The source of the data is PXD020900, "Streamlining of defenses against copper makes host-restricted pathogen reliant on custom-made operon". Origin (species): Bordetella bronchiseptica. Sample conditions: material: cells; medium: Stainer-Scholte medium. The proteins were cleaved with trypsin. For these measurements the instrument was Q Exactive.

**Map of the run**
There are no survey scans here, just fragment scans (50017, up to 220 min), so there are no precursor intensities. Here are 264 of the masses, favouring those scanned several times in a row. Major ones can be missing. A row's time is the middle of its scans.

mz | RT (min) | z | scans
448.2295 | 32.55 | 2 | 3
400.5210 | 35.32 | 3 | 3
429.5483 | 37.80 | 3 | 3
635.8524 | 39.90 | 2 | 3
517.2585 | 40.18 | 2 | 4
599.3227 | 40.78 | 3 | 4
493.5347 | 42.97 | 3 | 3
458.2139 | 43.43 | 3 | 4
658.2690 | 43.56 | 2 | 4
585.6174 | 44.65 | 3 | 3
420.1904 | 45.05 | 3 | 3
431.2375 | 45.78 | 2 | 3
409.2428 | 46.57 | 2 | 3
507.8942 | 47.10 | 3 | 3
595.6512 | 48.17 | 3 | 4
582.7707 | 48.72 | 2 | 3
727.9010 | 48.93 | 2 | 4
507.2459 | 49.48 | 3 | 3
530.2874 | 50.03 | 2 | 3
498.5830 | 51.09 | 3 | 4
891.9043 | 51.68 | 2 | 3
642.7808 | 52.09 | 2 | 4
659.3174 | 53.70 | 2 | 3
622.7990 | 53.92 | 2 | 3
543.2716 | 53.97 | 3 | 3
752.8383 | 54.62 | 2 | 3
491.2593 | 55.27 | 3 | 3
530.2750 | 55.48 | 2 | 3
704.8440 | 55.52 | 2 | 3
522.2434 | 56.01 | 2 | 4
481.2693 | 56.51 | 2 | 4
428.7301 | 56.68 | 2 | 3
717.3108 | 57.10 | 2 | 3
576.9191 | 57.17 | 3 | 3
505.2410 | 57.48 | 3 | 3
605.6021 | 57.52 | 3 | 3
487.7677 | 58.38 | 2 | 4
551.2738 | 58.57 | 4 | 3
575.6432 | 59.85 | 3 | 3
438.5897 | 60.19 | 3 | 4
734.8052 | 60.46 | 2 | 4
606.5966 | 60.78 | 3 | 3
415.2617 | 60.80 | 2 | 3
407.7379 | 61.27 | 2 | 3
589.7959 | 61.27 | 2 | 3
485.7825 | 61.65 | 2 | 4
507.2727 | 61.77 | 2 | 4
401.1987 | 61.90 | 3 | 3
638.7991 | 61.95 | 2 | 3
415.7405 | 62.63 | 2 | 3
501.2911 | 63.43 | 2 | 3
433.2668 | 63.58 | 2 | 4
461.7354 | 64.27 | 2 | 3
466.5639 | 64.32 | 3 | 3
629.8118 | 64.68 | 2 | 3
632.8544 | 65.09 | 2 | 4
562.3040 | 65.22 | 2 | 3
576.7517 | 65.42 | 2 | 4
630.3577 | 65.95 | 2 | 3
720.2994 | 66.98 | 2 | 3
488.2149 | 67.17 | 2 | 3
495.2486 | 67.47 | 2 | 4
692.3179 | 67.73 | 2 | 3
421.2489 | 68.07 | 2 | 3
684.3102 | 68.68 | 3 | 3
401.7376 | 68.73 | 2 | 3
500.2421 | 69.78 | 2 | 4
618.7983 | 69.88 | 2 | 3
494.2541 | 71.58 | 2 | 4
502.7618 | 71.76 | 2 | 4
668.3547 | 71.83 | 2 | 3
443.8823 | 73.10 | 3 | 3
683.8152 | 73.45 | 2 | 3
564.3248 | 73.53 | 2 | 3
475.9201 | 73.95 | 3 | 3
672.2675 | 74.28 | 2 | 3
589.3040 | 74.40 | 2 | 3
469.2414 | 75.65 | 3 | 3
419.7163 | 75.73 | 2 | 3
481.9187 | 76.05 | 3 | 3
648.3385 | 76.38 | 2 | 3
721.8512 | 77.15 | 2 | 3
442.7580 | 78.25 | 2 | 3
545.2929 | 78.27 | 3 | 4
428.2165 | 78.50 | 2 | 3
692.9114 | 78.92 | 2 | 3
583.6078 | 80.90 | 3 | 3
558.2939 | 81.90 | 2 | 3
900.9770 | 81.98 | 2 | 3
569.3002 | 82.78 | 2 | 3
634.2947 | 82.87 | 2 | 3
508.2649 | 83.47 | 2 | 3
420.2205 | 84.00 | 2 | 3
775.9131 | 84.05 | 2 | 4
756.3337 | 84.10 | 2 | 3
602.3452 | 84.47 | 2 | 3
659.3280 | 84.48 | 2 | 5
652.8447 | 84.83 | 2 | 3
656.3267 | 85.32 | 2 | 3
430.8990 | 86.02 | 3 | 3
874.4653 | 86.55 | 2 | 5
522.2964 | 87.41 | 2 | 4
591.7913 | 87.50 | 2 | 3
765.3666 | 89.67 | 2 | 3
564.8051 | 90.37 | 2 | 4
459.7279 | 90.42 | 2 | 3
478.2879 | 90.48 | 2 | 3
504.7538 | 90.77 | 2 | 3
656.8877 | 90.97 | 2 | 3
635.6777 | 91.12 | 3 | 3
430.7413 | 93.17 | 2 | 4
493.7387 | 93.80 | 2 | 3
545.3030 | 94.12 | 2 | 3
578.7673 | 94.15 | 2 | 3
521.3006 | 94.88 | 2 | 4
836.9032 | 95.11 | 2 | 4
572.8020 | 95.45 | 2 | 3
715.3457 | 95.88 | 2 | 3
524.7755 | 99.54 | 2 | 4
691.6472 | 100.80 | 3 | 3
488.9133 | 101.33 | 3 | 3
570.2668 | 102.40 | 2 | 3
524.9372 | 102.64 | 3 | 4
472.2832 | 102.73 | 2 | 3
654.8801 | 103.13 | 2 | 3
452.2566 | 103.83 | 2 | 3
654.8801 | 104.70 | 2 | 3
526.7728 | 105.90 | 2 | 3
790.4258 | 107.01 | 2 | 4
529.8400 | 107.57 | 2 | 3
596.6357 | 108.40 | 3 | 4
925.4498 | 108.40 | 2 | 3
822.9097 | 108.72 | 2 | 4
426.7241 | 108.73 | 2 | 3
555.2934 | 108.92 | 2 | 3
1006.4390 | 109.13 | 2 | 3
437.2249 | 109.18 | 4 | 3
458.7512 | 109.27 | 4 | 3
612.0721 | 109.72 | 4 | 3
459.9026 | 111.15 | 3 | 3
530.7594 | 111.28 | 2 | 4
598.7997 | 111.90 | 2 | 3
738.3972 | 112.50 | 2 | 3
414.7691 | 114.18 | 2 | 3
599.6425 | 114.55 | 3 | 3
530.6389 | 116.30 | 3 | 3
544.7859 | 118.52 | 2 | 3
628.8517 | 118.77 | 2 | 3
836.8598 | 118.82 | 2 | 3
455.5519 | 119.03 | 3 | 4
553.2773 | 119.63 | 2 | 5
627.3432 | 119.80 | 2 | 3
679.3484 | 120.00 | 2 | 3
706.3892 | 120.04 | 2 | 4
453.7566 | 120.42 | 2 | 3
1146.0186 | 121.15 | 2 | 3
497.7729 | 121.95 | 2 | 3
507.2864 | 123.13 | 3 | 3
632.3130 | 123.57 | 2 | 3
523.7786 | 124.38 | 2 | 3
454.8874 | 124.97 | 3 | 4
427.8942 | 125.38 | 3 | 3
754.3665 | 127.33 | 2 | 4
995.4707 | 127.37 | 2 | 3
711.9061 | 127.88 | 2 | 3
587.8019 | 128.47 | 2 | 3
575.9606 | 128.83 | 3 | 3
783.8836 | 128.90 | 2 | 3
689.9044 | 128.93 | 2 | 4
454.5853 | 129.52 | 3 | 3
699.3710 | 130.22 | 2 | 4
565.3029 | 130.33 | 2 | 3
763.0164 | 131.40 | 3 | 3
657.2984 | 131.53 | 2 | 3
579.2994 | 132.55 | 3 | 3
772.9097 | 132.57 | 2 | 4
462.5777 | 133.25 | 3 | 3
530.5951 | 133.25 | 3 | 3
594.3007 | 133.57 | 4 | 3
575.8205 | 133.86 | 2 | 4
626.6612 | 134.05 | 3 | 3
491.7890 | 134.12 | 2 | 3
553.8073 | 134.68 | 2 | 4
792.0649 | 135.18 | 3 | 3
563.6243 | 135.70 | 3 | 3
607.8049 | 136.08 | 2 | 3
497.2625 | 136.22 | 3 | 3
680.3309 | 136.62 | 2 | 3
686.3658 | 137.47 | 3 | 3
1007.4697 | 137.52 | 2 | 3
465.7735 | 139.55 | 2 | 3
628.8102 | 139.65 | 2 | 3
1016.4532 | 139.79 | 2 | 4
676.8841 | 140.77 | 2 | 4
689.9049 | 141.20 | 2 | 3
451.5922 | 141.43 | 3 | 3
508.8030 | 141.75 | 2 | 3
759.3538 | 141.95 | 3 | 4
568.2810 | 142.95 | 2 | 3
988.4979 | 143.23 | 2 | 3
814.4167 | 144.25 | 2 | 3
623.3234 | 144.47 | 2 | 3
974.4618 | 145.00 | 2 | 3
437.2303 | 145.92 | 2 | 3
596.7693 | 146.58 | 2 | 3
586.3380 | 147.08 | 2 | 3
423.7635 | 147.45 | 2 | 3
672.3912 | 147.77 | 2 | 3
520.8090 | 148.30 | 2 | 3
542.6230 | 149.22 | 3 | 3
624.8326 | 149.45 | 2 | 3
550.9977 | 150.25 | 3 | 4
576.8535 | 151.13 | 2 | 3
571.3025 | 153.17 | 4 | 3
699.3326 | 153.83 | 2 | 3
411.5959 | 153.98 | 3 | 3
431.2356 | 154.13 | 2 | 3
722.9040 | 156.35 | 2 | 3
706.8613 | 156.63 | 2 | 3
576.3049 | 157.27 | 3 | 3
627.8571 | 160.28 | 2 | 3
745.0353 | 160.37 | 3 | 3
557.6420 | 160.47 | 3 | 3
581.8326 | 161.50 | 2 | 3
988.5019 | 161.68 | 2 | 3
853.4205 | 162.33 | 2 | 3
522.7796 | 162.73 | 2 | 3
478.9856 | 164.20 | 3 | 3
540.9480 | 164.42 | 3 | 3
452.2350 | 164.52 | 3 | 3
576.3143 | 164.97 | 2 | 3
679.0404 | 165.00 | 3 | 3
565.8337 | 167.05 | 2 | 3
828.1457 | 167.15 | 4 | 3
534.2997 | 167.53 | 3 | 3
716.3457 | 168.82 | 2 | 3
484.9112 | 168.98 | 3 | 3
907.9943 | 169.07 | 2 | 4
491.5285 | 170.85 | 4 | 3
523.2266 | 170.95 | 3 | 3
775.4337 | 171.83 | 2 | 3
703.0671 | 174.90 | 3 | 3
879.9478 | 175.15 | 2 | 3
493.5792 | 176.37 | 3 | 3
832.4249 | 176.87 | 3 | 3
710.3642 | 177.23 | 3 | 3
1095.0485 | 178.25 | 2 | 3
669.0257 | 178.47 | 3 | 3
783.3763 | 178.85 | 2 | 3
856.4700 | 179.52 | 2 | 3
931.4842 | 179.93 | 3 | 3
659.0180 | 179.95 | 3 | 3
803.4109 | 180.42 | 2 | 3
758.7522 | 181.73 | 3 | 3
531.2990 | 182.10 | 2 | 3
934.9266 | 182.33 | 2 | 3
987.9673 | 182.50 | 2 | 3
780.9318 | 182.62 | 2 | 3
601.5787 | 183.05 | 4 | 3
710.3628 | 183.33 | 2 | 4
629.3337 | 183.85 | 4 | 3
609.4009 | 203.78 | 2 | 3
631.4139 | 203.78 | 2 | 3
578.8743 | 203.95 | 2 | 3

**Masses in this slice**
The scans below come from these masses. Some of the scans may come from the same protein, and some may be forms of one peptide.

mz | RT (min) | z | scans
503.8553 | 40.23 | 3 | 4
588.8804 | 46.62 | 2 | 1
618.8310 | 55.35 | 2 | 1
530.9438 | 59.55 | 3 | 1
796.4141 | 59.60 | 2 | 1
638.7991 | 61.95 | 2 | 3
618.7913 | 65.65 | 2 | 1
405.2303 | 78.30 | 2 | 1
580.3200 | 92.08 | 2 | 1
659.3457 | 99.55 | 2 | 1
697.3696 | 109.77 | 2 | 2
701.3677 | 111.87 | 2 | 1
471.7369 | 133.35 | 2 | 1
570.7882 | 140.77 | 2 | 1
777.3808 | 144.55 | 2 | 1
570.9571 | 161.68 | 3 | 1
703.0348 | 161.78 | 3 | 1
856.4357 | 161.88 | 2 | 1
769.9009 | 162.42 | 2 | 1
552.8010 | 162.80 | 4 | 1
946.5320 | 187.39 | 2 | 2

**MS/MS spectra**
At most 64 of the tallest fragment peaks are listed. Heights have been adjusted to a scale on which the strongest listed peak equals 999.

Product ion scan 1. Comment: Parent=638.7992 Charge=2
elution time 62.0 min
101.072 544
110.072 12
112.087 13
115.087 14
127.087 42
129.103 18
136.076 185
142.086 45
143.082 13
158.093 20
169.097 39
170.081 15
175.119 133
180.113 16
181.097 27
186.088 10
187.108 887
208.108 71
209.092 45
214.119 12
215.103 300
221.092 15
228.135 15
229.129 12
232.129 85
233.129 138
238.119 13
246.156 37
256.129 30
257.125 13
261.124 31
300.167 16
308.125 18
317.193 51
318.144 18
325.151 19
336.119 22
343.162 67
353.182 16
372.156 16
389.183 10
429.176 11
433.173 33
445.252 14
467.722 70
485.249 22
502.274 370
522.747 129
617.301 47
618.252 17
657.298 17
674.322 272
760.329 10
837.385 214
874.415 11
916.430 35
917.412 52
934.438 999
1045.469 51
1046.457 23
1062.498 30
Candidate: DVQPYGDGQAAR - almost certain
Interpreted peaks:
ion	m/z
imm. Q	101.072
imm. R-NH3	112.087
internal AA-CO	115.087
imm. Y	136.076
internal AA	143.082
y1-NH3	158.093
y1	175.119
internal GQ	186.088
a2	187.108
b2	215.103
internal YG	221.092
internal VQ	228.135
y2-NH3	229.129
internal PY-CO	233.129
y2	246.156
internal GQA	257.125
internal PY	261.124
y3-NH3	300.167
y3	317.193
internal PYG	318.144
b3-H2O	325.151
internal YGD	336.119
b3	343.162
internal QPY	389.183
internal PYGD	433.173
y4	445.252
y9++	467.722
y5-NH3	485.249
y5	502.274
y10-H2O++	522.747
y6	617.301
internal PYGDGQ	618.252
y7-NH3	657.298
y7	674.322
y8	837.385
y9-H2O	916.430
y9-NH3	917.412
y9	934.438
y10-NH3	1045.469
y10	1062.498

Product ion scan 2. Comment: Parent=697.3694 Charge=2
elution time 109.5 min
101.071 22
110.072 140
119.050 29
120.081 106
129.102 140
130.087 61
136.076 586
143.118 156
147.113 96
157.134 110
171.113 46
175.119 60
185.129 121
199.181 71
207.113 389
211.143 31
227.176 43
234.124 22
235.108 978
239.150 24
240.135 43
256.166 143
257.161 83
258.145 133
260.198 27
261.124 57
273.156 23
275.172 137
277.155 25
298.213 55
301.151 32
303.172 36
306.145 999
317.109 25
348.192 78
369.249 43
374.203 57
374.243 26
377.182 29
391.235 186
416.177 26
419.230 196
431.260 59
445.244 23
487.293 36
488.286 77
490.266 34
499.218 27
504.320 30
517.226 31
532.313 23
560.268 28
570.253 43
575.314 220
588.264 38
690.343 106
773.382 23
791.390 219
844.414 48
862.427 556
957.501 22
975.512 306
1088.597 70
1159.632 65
Candidate: YAALIATDSGGVQK - almost certain
Interpreted peaks:
ion	m/z
imm. Q	101.071
y1-H2O	129.102
y1-NH3	130.087
imm. Y	136.076
y1	147.113
internal AL-CO	157.134
internal AL	185.129
internal LI-CO	199.181
a2	207.113
internal LI	227.176
b2	235.108
internal AAL	256.166
y2-H2O	257.161
y2-NH3	258.145
y2	275.172
internal ALI	298.213
internal SGGV	301.151
b3	306.145
internal DSGG	317.109
internal AALI	369.249
y3	374.243
a4	391.235
b4	419.230
y4	431.260
y5	488.286
a5	504.320
b5	532.313
y6	575.314
y7	690.343
y8-H2O	773.382
y8	791.390
y9-H2O	844.414
y9	862.427
y10-H2O	957.501
y10	975.512
y11	1088.597
y12	1159.632

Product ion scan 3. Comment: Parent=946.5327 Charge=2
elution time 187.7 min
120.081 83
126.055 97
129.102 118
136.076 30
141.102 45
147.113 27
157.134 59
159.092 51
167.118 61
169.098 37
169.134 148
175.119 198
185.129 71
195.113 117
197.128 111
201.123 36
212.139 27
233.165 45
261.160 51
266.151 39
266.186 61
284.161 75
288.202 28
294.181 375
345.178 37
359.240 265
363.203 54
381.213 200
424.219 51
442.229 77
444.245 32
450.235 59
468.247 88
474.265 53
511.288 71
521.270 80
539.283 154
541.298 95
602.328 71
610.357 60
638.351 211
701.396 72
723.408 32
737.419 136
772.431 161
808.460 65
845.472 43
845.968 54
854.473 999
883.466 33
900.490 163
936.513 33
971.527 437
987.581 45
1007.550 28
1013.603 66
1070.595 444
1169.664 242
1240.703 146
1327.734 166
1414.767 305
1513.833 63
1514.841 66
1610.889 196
Candidate: LAPPVSSAVVAQAVQDALR - almost certain
Interpreted peaks:
ion	m/z
internal AP-CO	141.102
a2	157.134
b2-H2O	167.118
internal AP	169.098
internal PV-CO	169.134
y1	175.119
b2	185.129
internal PP	195.113
internal PV	197.128
internal APP	266.151
internal PVS	284.161
y2	288.202
internal PPV	294.181
internal VSSA	345.178
y3	359.240
internal PPVS	381.213
internal PVSSA	442.229
internal PPVSS	468.247
y4	474.265
internal PPVSSA	539.283
internal PVSSAV	541.298
y5	602.328
y6	701.396
b8	723.408
y7	772.431
y17-H2O++	845.472
y17-NH3++	845.968
y17++	854.473
y8-NH3	883.466
y8	900.490
y9	971.527
y10	1070.595
y11	1169.664
y12	1240.703
y13	1327.734
y14	1414.767
y15	1513.833
y15 M+1	1514.841
y16	1610.889

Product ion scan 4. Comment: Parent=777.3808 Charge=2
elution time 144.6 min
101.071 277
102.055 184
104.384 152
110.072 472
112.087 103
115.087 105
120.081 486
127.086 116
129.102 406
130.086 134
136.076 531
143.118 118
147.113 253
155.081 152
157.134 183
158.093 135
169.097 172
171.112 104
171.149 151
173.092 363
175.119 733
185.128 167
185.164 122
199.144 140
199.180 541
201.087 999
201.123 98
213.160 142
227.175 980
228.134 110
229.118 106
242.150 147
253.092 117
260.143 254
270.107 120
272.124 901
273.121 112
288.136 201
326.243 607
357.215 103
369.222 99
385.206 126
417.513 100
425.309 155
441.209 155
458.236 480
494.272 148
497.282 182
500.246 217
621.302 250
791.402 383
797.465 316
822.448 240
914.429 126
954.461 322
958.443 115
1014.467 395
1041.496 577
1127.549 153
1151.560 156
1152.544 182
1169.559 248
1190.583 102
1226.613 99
Candidate: AEALQSYGLYPADR - almost certain
Interpreted peaks:
ion	m/z
imm. Q	101.071
imm. E	102.055
imm. R-NH3	112.087
imm. Y	136.076
internal GL-CO	143.118
internal AL-CO	157.134
y1-NH3	158.093
internal PA	169.097
internal GL	171.112
a2	173.092
y1	175.119
internal AL	185.128
b2	201.087
internal LQ	242.150
b3	272.124
y2-NH3	273.121
a4	357.215
b4	385.206
y4-NH3	441.209
y4	458.236
y5	621.302
y7	791.402
y8	954.461
y9	1041.496
y10-H2O	1151.560
y10-NH3	1152.544
y10	1169.559
Probably mixed in: LIVVIGPC[Carbamidomethyl]SIHDTK, charge 2, m/z 776.43; its peaks: y1 147.113, b2 227.175, b3 326.243, b4 425.309, y4 500.246, y9 1014.467, y10 1127.549, y11 1226.613

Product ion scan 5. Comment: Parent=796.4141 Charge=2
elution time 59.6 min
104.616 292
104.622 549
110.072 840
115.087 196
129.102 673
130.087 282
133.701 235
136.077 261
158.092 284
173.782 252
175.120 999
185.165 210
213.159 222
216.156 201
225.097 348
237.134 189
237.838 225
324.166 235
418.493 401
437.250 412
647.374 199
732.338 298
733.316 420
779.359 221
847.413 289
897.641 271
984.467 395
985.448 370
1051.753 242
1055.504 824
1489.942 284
Candidate: VLSHVAHC[Carbamidomethyl]GGEIGVR selected as M+1 - highly likely
Interpreted peaks:
ion	m/z
imm. H	110.072
y1-NH3	158.092
y1	175.120
a2	185.165
b2	213.159
internal SH	225.097
internal HV	237.134
internal SHV	324.166
b4	437.250
y8	847.413
y9	984.467
y10	1055.504

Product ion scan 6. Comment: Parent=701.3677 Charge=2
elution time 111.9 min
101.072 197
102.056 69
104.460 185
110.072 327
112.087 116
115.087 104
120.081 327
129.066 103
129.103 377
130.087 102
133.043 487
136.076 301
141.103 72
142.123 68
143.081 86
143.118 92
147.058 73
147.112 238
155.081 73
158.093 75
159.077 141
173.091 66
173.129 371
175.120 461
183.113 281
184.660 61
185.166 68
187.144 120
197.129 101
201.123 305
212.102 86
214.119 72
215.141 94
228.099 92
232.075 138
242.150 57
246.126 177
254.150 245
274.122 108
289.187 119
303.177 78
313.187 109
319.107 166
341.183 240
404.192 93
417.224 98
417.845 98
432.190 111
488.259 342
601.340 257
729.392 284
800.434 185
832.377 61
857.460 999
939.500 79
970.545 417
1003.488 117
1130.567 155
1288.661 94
Candidate: ISAC[Carbamidomethyl]LGAQIANQR - almost certain
Interpreted peaks:
ion	m/z
imm. Q	101.072
imm. R-NH3	112.087
internal GA	129.066
imm. C(cam)	133.043
y1-NH3	158.093
internal SA	159.077
a2	173.129
y1	175.120
b2-H2O	183.113
b2	201.123
internal AC[Carbamidomethyl]	232.075
internal QI	242.150
internal C[Carbamidomethyl]L-CO	246.126
b3-H2O	254.150
internal C[Carbamidomethyl]L	274.122
y2	303.177
internal AQI	313.187
internal SAC[Carbamidomethyl]	319.107
y3	417.224
b4	432.190
y4	488.259
y5	601.340
y6	729.392
y7	800.434
y8	857.460
y9	970.545
y10	1130.567
y12	1288.661

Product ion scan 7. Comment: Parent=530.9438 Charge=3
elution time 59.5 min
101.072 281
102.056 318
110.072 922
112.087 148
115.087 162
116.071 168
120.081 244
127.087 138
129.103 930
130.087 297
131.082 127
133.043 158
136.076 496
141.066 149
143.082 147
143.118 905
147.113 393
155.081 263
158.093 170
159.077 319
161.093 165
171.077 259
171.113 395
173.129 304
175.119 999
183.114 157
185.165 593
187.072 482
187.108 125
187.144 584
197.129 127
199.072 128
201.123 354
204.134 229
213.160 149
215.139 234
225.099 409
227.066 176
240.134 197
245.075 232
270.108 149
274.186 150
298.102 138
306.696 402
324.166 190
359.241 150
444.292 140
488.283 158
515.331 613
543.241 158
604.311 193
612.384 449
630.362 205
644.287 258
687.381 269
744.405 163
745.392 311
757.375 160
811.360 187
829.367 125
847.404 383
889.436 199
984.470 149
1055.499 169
Candidate: VLSHVAHC[Carbamidomethyl]GGEIGVR - almost certain
Interpreted peaks:
ion	m/z
imm. E	102.056
imm. H	110.072
imm. R-NH3	112.087
imm. C(cam)	133.043
y1-NH3	158.093
y1	175.119
a2	185.165
b2	213.160
y2	274.186
internal SHV	324.166
y4	444.292
y6	630.362
y7	687.381
b7	744.405
y8	847.404
y9	984.470
y10	1055.499

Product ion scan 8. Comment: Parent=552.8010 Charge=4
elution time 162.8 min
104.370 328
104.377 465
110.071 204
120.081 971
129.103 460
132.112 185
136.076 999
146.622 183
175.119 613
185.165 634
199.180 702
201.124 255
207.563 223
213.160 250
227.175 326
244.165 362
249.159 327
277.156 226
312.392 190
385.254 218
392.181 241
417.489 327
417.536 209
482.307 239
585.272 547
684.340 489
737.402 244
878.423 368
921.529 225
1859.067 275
Candidate: RQDGQVIYLDVALSHQPIR - highly likely
Interpreted peaks:
ion	m/z
imm. H	110.071
imm. Y	136.076
y1	175.119
y3	385.254
internal YLD	392.181
b5	585.272
b6	684.340
y6	737.402
y8	921.529

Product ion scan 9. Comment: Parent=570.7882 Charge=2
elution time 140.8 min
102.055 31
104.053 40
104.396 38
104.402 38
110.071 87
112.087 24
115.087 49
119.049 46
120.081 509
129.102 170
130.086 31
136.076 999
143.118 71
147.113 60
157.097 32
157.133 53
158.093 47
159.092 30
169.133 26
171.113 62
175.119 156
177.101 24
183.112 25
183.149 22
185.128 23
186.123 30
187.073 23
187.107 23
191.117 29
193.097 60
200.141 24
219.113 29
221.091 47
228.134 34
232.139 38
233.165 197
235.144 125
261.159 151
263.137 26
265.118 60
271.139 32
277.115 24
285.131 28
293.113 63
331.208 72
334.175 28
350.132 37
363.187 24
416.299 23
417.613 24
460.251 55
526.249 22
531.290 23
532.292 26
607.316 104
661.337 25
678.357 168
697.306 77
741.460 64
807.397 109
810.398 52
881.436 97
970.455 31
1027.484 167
Candidate: IGYEAFEVGR - almost certain
Interpreted peaks:
ion	m/z
imm. E	102.055
imm. R-NH3	112.087
imm. F	120.081
internal VG-CO	129.102
imm. Y	136.076
a2	143.118
internal VG	157.097
y1-NH3	158.093
b2	171.113
y1	175.119
internal AF-CO	191.117
internal GY-CO	193.097
internal AF	219.113
internal GY	221.091
y2	232.139
internal YE-CO	265.118
internal YE	293.113
y3	331.208
b3	334.175
internal GYE	350.132
y4	460.251
y5	607.316
y6-NH3	661.337
y6	678.357
y7	807.397
y8	970.455
y9	1027.484

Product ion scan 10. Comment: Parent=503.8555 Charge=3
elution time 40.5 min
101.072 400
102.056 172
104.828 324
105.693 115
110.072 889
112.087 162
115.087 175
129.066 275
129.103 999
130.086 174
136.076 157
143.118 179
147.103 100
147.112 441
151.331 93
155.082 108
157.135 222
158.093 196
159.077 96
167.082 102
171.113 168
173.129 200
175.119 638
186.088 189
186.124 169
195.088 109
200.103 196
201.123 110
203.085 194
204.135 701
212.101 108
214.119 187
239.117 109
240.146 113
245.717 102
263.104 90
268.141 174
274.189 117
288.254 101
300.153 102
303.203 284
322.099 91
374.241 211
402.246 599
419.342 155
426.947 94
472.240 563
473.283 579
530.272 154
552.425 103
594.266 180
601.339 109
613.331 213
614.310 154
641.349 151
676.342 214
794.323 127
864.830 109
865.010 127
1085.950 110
Candidate: no reliable match

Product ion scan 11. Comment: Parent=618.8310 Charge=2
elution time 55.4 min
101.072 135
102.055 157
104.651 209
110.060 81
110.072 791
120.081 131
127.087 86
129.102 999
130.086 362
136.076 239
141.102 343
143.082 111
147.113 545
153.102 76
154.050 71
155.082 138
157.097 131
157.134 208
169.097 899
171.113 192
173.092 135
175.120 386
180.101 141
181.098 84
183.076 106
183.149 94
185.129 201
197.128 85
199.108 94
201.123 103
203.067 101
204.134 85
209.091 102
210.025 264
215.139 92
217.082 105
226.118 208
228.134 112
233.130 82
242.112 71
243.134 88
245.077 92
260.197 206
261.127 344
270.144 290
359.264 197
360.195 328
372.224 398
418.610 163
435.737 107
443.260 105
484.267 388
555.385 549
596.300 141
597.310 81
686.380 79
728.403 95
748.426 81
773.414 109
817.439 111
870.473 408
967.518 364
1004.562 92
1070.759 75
Candidate: not identified

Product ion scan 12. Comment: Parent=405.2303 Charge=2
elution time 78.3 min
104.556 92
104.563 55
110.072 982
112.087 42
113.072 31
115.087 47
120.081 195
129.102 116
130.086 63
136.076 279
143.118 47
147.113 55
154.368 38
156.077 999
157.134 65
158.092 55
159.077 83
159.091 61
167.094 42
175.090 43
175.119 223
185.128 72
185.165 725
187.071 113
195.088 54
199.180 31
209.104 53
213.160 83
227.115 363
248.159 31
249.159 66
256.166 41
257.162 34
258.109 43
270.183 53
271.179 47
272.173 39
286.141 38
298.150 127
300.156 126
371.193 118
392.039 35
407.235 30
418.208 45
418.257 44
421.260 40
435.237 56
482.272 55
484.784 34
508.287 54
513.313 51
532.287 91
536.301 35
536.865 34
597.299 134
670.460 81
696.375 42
Candidate: IVDALAAH - almost certain
Interpreted peaks:
ion	m/z
imm. H	110.072
y1	156.077
internal AL-CO	157.134
internal DA-CO	159.077
internal AL	185.128
a2	185.165
internal DA	187.071
y2-H2O	209.104
b2	213.160
y2	227.115
internal ALA	256.166
internal VDA	286.141
y3	298.150
internal DAL	300.156
internal DALA	371.193
y5	482.272
y6	597.299

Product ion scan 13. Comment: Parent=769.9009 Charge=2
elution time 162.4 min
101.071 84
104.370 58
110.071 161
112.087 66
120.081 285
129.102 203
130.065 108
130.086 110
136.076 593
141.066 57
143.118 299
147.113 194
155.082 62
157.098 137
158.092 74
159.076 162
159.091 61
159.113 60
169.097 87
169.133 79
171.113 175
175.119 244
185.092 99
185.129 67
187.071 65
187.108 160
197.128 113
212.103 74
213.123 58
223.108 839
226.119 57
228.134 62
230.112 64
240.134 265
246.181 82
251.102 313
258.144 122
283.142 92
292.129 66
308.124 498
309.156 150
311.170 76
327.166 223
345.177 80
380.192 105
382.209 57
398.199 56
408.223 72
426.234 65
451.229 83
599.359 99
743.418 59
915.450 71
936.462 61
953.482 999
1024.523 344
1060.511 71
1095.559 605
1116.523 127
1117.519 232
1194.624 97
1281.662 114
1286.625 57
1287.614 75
Candidate: GTVSVAAPVYNFTGR - almost certain
Interpreted peaks:
ion	m/z
imm. R-NH3	112.087
imm. F	120.081
imm. Y	136.076
b2-H2O	141.066
internal VA-CO	143.118
y1-NH3	158.092
b2	159.076
internal VS-CO	159.113
internal AP	169.097
internal PV-CO	169.133
internal VA	171.113
y1	175.119
internal VS	187.108
internal PV	197.128
b3-H2O	240.134
b3	258.144
b4-H2O	327.166
b4	345.177
b5-H2O	426.234
y8-NH3	936.462
y8	953.482
y9	1024.523
y10	1095.559
y11	1194.624
y12	1281.662

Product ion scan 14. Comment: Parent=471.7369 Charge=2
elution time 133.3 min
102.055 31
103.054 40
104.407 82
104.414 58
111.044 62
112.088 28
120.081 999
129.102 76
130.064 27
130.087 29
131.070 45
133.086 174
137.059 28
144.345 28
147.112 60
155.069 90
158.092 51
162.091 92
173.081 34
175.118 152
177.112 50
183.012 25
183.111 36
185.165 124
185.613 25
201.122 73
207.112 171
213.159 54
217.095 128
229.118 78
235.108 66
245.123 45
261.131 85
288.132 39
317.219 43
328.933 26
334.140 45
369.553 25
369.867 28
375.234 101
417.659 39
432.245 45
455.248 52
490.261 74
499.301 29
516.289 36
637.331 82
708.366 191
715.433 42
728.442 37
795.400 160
Candidate: FSAFDISR - almost certain
Interpreted peaks:
ion	m/z
imm. R-NH3	112.088
imm. F	120.081
y1-NH3	158.092
y1	175.118
internal IS-H2O	183.111
internal IS	201.122
a2	207.112
b2-H2O	217.095
internal DI	229.118
b2	235.108
y2-NH3	245.123
b3-H2O	288.132
internal AFD	334.140
y3	375.234
y4	490.261
y5	637.331
y6	708.366
y7	795.400

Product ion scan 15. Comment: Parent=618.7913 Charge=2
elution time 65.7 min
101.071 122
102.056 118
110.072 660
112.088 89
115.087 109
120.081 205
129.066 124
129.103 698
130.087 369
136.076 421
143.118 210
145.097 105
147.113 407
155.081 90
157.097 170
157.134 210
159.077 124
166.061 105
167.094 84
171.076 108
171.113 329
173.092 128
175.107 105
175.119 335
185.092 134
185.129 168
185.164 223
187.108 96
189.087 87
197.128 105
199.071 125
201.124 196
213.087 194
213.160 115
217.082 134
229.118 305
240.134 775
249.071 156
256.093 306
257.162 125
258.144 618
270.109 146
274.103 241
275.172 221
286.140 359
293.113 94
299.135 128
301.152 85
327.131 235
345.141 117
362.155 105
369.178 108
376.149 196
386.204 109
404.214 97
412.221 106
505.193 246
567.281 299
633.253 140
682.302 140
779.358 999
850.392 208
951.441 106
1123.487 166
Candidate: unidentified

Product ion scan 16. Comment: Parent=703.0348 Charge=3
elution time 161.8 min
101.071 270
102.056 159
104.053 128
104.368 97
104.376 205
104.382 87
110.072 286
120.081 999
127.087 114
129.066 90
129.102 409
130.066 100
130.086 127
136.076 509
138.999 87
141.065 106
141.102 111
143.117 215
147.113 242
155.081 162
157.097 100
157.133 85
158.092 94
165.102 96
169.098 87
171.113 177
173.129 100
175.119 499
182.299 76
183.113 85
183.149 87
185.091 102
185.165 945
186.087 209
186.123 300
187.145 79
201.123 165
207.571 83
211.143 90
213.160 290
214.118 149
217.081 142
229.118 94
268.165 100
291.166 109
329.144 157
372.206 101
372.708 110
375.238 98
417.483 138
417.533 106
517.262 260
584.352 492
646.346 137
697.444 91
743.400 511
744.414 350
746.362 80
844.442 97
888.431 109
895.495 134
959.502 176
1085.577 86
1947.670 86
Candidate: LVSSLSELNYLEKNPESGK - highly likely
Interpreted peaks:
ion	m/z
imm. E	102.056
y1-H2O	129.102
y1-NH3	130.086
imm. Y	136.076
y1	147.113
a2	185.165
y2-H2O	186.123
b2	213.160
y3	291.166
y5	517.262
b15++	844.442

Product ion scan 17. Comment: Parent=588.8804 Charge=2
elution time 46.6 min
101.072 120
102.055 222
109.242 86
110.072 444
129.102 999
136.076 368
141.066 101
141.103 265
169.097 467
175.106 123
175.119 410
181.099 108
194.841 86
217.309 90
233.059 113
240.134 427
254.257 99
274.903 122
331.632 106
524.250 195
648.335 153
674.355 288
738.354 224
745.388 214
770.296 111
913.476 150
Candidate: unknown

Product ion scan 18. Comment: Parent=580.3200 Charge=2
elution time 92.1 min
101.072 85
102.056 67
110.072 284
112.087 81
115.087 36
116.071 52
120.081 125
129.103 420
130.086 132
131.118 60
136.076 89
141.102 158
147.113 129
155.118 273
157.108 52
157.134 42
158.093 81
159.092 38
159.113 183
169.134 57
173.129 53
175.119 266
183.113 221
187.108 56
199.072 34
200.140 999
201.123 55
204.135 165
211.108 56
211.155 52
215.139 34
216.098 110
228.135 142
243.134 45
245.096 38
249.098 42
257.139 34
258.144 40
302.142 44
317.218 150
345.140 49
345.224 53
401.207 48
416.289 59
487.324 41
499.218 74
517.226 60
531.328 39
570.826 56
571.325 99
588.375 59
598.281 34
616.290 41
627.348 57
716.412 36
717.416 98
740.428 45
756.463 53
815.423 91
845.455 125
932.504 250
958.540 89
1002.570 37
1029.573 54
Candidate: NISQETAVLGK - almost certain
Interpreted peaks:
ion	m/z
imm. Q	101.072
imm. E	102.056
y1-H2O	129.103
y1-NH3	130.086
y1	147.113
y2-NH3	187.108
a2	200.140
y2	204.135
b2-NH3	211.108
b2	228.135
y3	317.218
internal SQE	345.140
internal ETAV	401.207
y4	416.289
y5	487.324
y6	588.375
y7	717.416
y9	932.504

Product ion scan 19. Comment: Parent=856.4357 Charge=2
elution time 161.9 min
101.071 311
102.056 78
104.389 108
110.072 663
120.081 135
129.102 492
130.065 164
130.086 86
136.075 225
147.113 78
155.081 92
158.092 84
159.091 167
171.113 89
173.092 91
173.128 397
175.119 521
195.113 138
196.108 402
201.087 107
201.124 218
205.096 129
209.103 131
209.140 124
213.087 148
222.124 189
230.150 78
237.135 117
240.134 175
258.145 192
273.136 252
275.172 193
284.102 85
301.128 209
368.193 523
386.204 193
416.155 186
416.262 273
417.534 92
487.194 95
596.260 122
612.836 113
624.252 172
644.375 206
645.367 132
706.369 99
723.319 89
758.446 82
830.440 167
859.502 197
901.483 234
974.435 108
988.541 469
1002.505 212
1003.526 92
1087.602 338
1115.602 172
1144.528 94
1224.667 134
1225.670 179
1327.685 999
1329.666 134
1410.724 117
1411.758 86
Candidate: NWDAHVETLLQTGAR selected as M+1 - almost certain
Interpreted peaks:
ion	m/z
imm. Q	101.071
imm. E	102.056
imm. H	110.072
y1-NH3	158.092
imm. W	159.091
y1	175.119
a2	273.136
b2-NH3	284.102
b2	301.128
b3	416.155
b4	487.194
a5	596.260
y11++	612.836
b5	624.252
y6	645.367
b6	723.319
y7	758.446
y8	859.502
y9	988.541
y10	1087.602
y11	1224.667
y11 M+1	1225.670
y13	1410.724

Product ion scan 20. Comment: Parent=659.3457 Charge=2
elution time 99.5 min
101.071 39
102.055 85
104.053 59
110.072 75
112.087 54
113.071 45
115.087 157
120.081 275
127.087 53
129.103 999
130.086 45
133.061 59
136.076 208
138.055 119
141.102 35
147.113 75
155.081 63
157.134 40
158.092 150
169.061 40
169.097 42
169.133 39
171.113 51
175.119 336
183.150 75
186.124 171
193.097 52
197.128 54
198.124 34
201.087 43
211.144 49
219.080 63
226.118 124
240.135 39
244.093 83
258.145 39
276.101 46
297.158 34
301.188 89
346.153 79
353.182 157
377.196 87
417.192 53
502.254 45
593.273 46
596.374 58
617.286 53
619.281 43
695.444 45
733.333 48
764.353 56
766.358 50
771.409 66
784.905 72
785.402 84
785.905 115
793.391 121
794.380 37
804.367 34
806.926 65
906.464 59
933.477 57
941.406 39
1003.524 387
Candidate: EGKPLSLTDMAR - almost certain
Interpreted peaks:
ion	m/z
a1	102.055
imm. M	104.053
imm. R-NH3	112.087
y1-NH3	158.092
b2-H2O	169.061
y1	175.119
b3-H2O	297.158
y3	377.196
y5	593.273
y7	793.391
y8	906.464
y9	1003.524

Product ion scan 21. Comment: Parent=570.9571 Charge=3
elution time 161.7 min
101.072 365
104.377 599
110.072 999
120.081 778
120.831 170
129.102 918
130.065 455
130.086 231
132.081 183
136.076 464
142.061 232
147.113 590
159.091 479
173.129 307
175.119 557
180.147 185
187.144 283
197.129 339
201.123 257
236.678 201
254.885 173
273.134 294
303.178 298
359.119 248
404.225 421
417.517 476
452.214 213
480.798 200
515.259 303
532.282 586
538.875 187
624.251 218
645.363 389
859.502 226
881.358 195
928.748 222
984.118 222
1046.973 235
Candidate: NWDAHVETLLQTGAR - almost certain
Interpreted peaks:
ion	m/z
imm. Q	101.072
imm. H	110.072
imm. W	159.091
y1	175.119
a2	273.134
y3	303.178
y4	404.225
y5-NH3	515.259
y5	532.282
b5	624.251
y6	645.363
y8	859.502

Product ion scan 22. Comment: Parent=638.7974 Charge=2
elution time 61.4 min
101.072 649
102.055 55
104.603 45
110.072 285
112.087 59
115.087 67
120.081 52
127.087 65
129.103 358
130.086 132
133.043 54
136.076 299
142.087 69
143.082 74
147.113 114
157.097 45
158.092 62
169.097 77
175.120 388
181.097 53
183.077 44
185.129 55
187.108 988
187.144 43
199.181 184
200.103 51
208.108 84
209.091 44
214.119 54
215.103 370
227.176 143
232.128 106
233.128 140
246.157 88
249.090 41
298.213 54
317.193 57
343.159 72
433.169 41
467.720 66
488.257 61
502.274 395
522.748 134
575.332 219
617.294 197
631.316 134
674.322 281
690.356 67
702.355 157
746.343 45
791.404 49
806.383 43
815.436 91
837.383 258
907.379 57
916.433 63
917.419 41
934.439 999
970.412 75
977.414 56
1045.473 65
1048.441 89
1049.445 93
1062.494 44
Same precursor as scan 1. Shared peaks include scan 1's y3, y5, y6, y7, y8, y9, y9++ and y10.
Candidate: DVQPYGDGQAAR - almost certain
Interpreted peaks:
ion	m/z
imm. Q	101.072
imm. R-NH3	112.087
internal AA-CO	115.087
imm. Y	136.076
internal AA	143.082
y1-NH3	158.092
y1	175.120
a2	187.108
internal QA	200.103
b2	215.103
y2	246.157
y3	317.193
b3	343.159
internal PYGD	433.169
y9++	467.720
y5	502.274
y10-H2O++	522.748
y6	617.294
y7	674.322
y8	837.383
y9-H2O	916.433
y9-NH3	917.419
y9	934.439
y10-NH3	1045.473
y10	1062.494
Probably mixed in: ILAAC[Carbamidomethyl]EEGNAAR, charge 2, m/z 637.81; its peaks: b2 227.176, b3 298.213, y5 488.257, y7 746.343, y9 977.414, y10 1048.441

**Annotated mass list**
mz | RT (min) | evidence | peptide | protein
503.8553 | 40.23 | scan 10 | unlabelled | -
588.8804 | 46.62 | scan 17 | unlabelled | -
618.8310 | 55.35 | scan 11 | unlabelled | -
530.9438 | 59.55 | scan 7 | VLSHVAHC[Carbamidomethyl]GGEIGVR | Transcriptional regulator, IclR family, C-terminal domain protein (A0ABR4R7K8)
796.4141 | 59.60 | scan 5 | VLSHVAHC[Carbamidomethyl]GGEIGVR selected as M+1 | Transcriptional regulator, IclR family, C-terminal domain protein (A0ABR4R7K8)
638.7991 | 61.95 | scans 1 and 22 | DVQPYGDGQAAR | UDP-N-acetylglucosamine 2-epimerase (A0ABR4RFA9)
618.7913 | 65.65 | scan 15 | unlabelled | -
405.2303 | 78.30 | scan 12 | IVDALAAH | UDP-N-acetylglucosamine 2-epimerase (A0ABR4RFA9)
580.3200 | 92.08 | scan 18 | NISQETAVLGK | Transcriptional regulator, IclR family, C-terminal domain protein (A0ABR4RGC7)
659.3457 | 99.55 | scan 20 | EGKPLSLTDMAR | Transcriptional regulator, IclR family, C-terminal domain protein (A0ABR4RGC7)
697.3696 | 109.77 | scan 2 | YAALIATDSGGVQK | UDP-N-acetylglucosamine 2-epimerase (A0ABR4RFA9)
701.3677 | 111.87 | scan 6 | ISAC[Carbamidomethyl]LGAQIANQR | Transcriptional regulator, IclR family, C-terminal domain protein (A0ABR4R7K8)
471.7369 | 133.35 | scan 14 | FSAFDISR | Transcriptional regulator, IclR family, C-terminal domain protein (A0ABR4R7K8)
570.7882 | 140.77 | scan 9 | IGYEAFEVGR | Transcriptional regulator, IclR family, C-terminal domain protein (A0ABR4R7K8)
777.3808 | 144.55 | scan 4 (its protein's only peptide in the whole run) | AEALQSYGLYPADR | ATPase (A0A0H3LID9) (rests on one peptide)
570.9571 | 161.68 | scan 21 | NWDAHVETLLQTGAR | Transcriptional regulator, IclR family, C-terminal domain protein (A0ABR4RGC7)
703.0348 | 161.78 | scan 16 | LVSSLSELNYLEKNPESGK | Transcriptional regulator, IclR family, C-terminal domain protein (A0ABR4R7K8)
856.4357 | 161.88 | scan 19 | NWDAHVETLLQTGAR selected as M+1 | Transcriptional regulator, IclR family, C-terminal domain protein (A0ABR4RGC7)
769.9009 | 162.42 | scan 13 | GTVSVAAPVYNFTGR | Transcriptional regulator, IclR family, C-terminal domain protein (A0ABR4R7K8)
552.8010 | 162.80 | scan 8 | RQDGQVIYLDVALSHQPIR | Transcriptional regulator, IclR family, C-terminal domain protein (A0ABR4RGC7)
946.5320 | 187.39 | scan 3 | LAPPVSSAVVAQAVQDALR | UDP-N-acetylglucosamine 2-epimerase (A0ABR4RFA9)

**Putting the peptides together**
- Scans 1, 2, 3, 12 and 22: 4 peptides of UDP-N-acetylglucosamine 2-epimerase (L490_5010, A0ABR4RFA9). These scans cover residues 277-290, 319-337, 342-353 and 355-362 of its 362 residues.
- Scans 5, 6, 7, 9, 13, 14 and 16: 6 peptides of Transcriptional regulator, IclR family, C-terminal domain protein (L490_0393, A0ABR4R7K8). These scans cover residues 34-48, 64-82, 85-94, 185-192, 218-232 and 265-277 of its 280 residues.
- Scans 8, 18, 19, 20 and 21: 4 peptides of Transcriptional regulator, IclR family, C-terminal domain protein (L490_0733, A0ABR4RGC7). These scans cover residues 19-30, 93-122 and 225-239 of its 250 residues.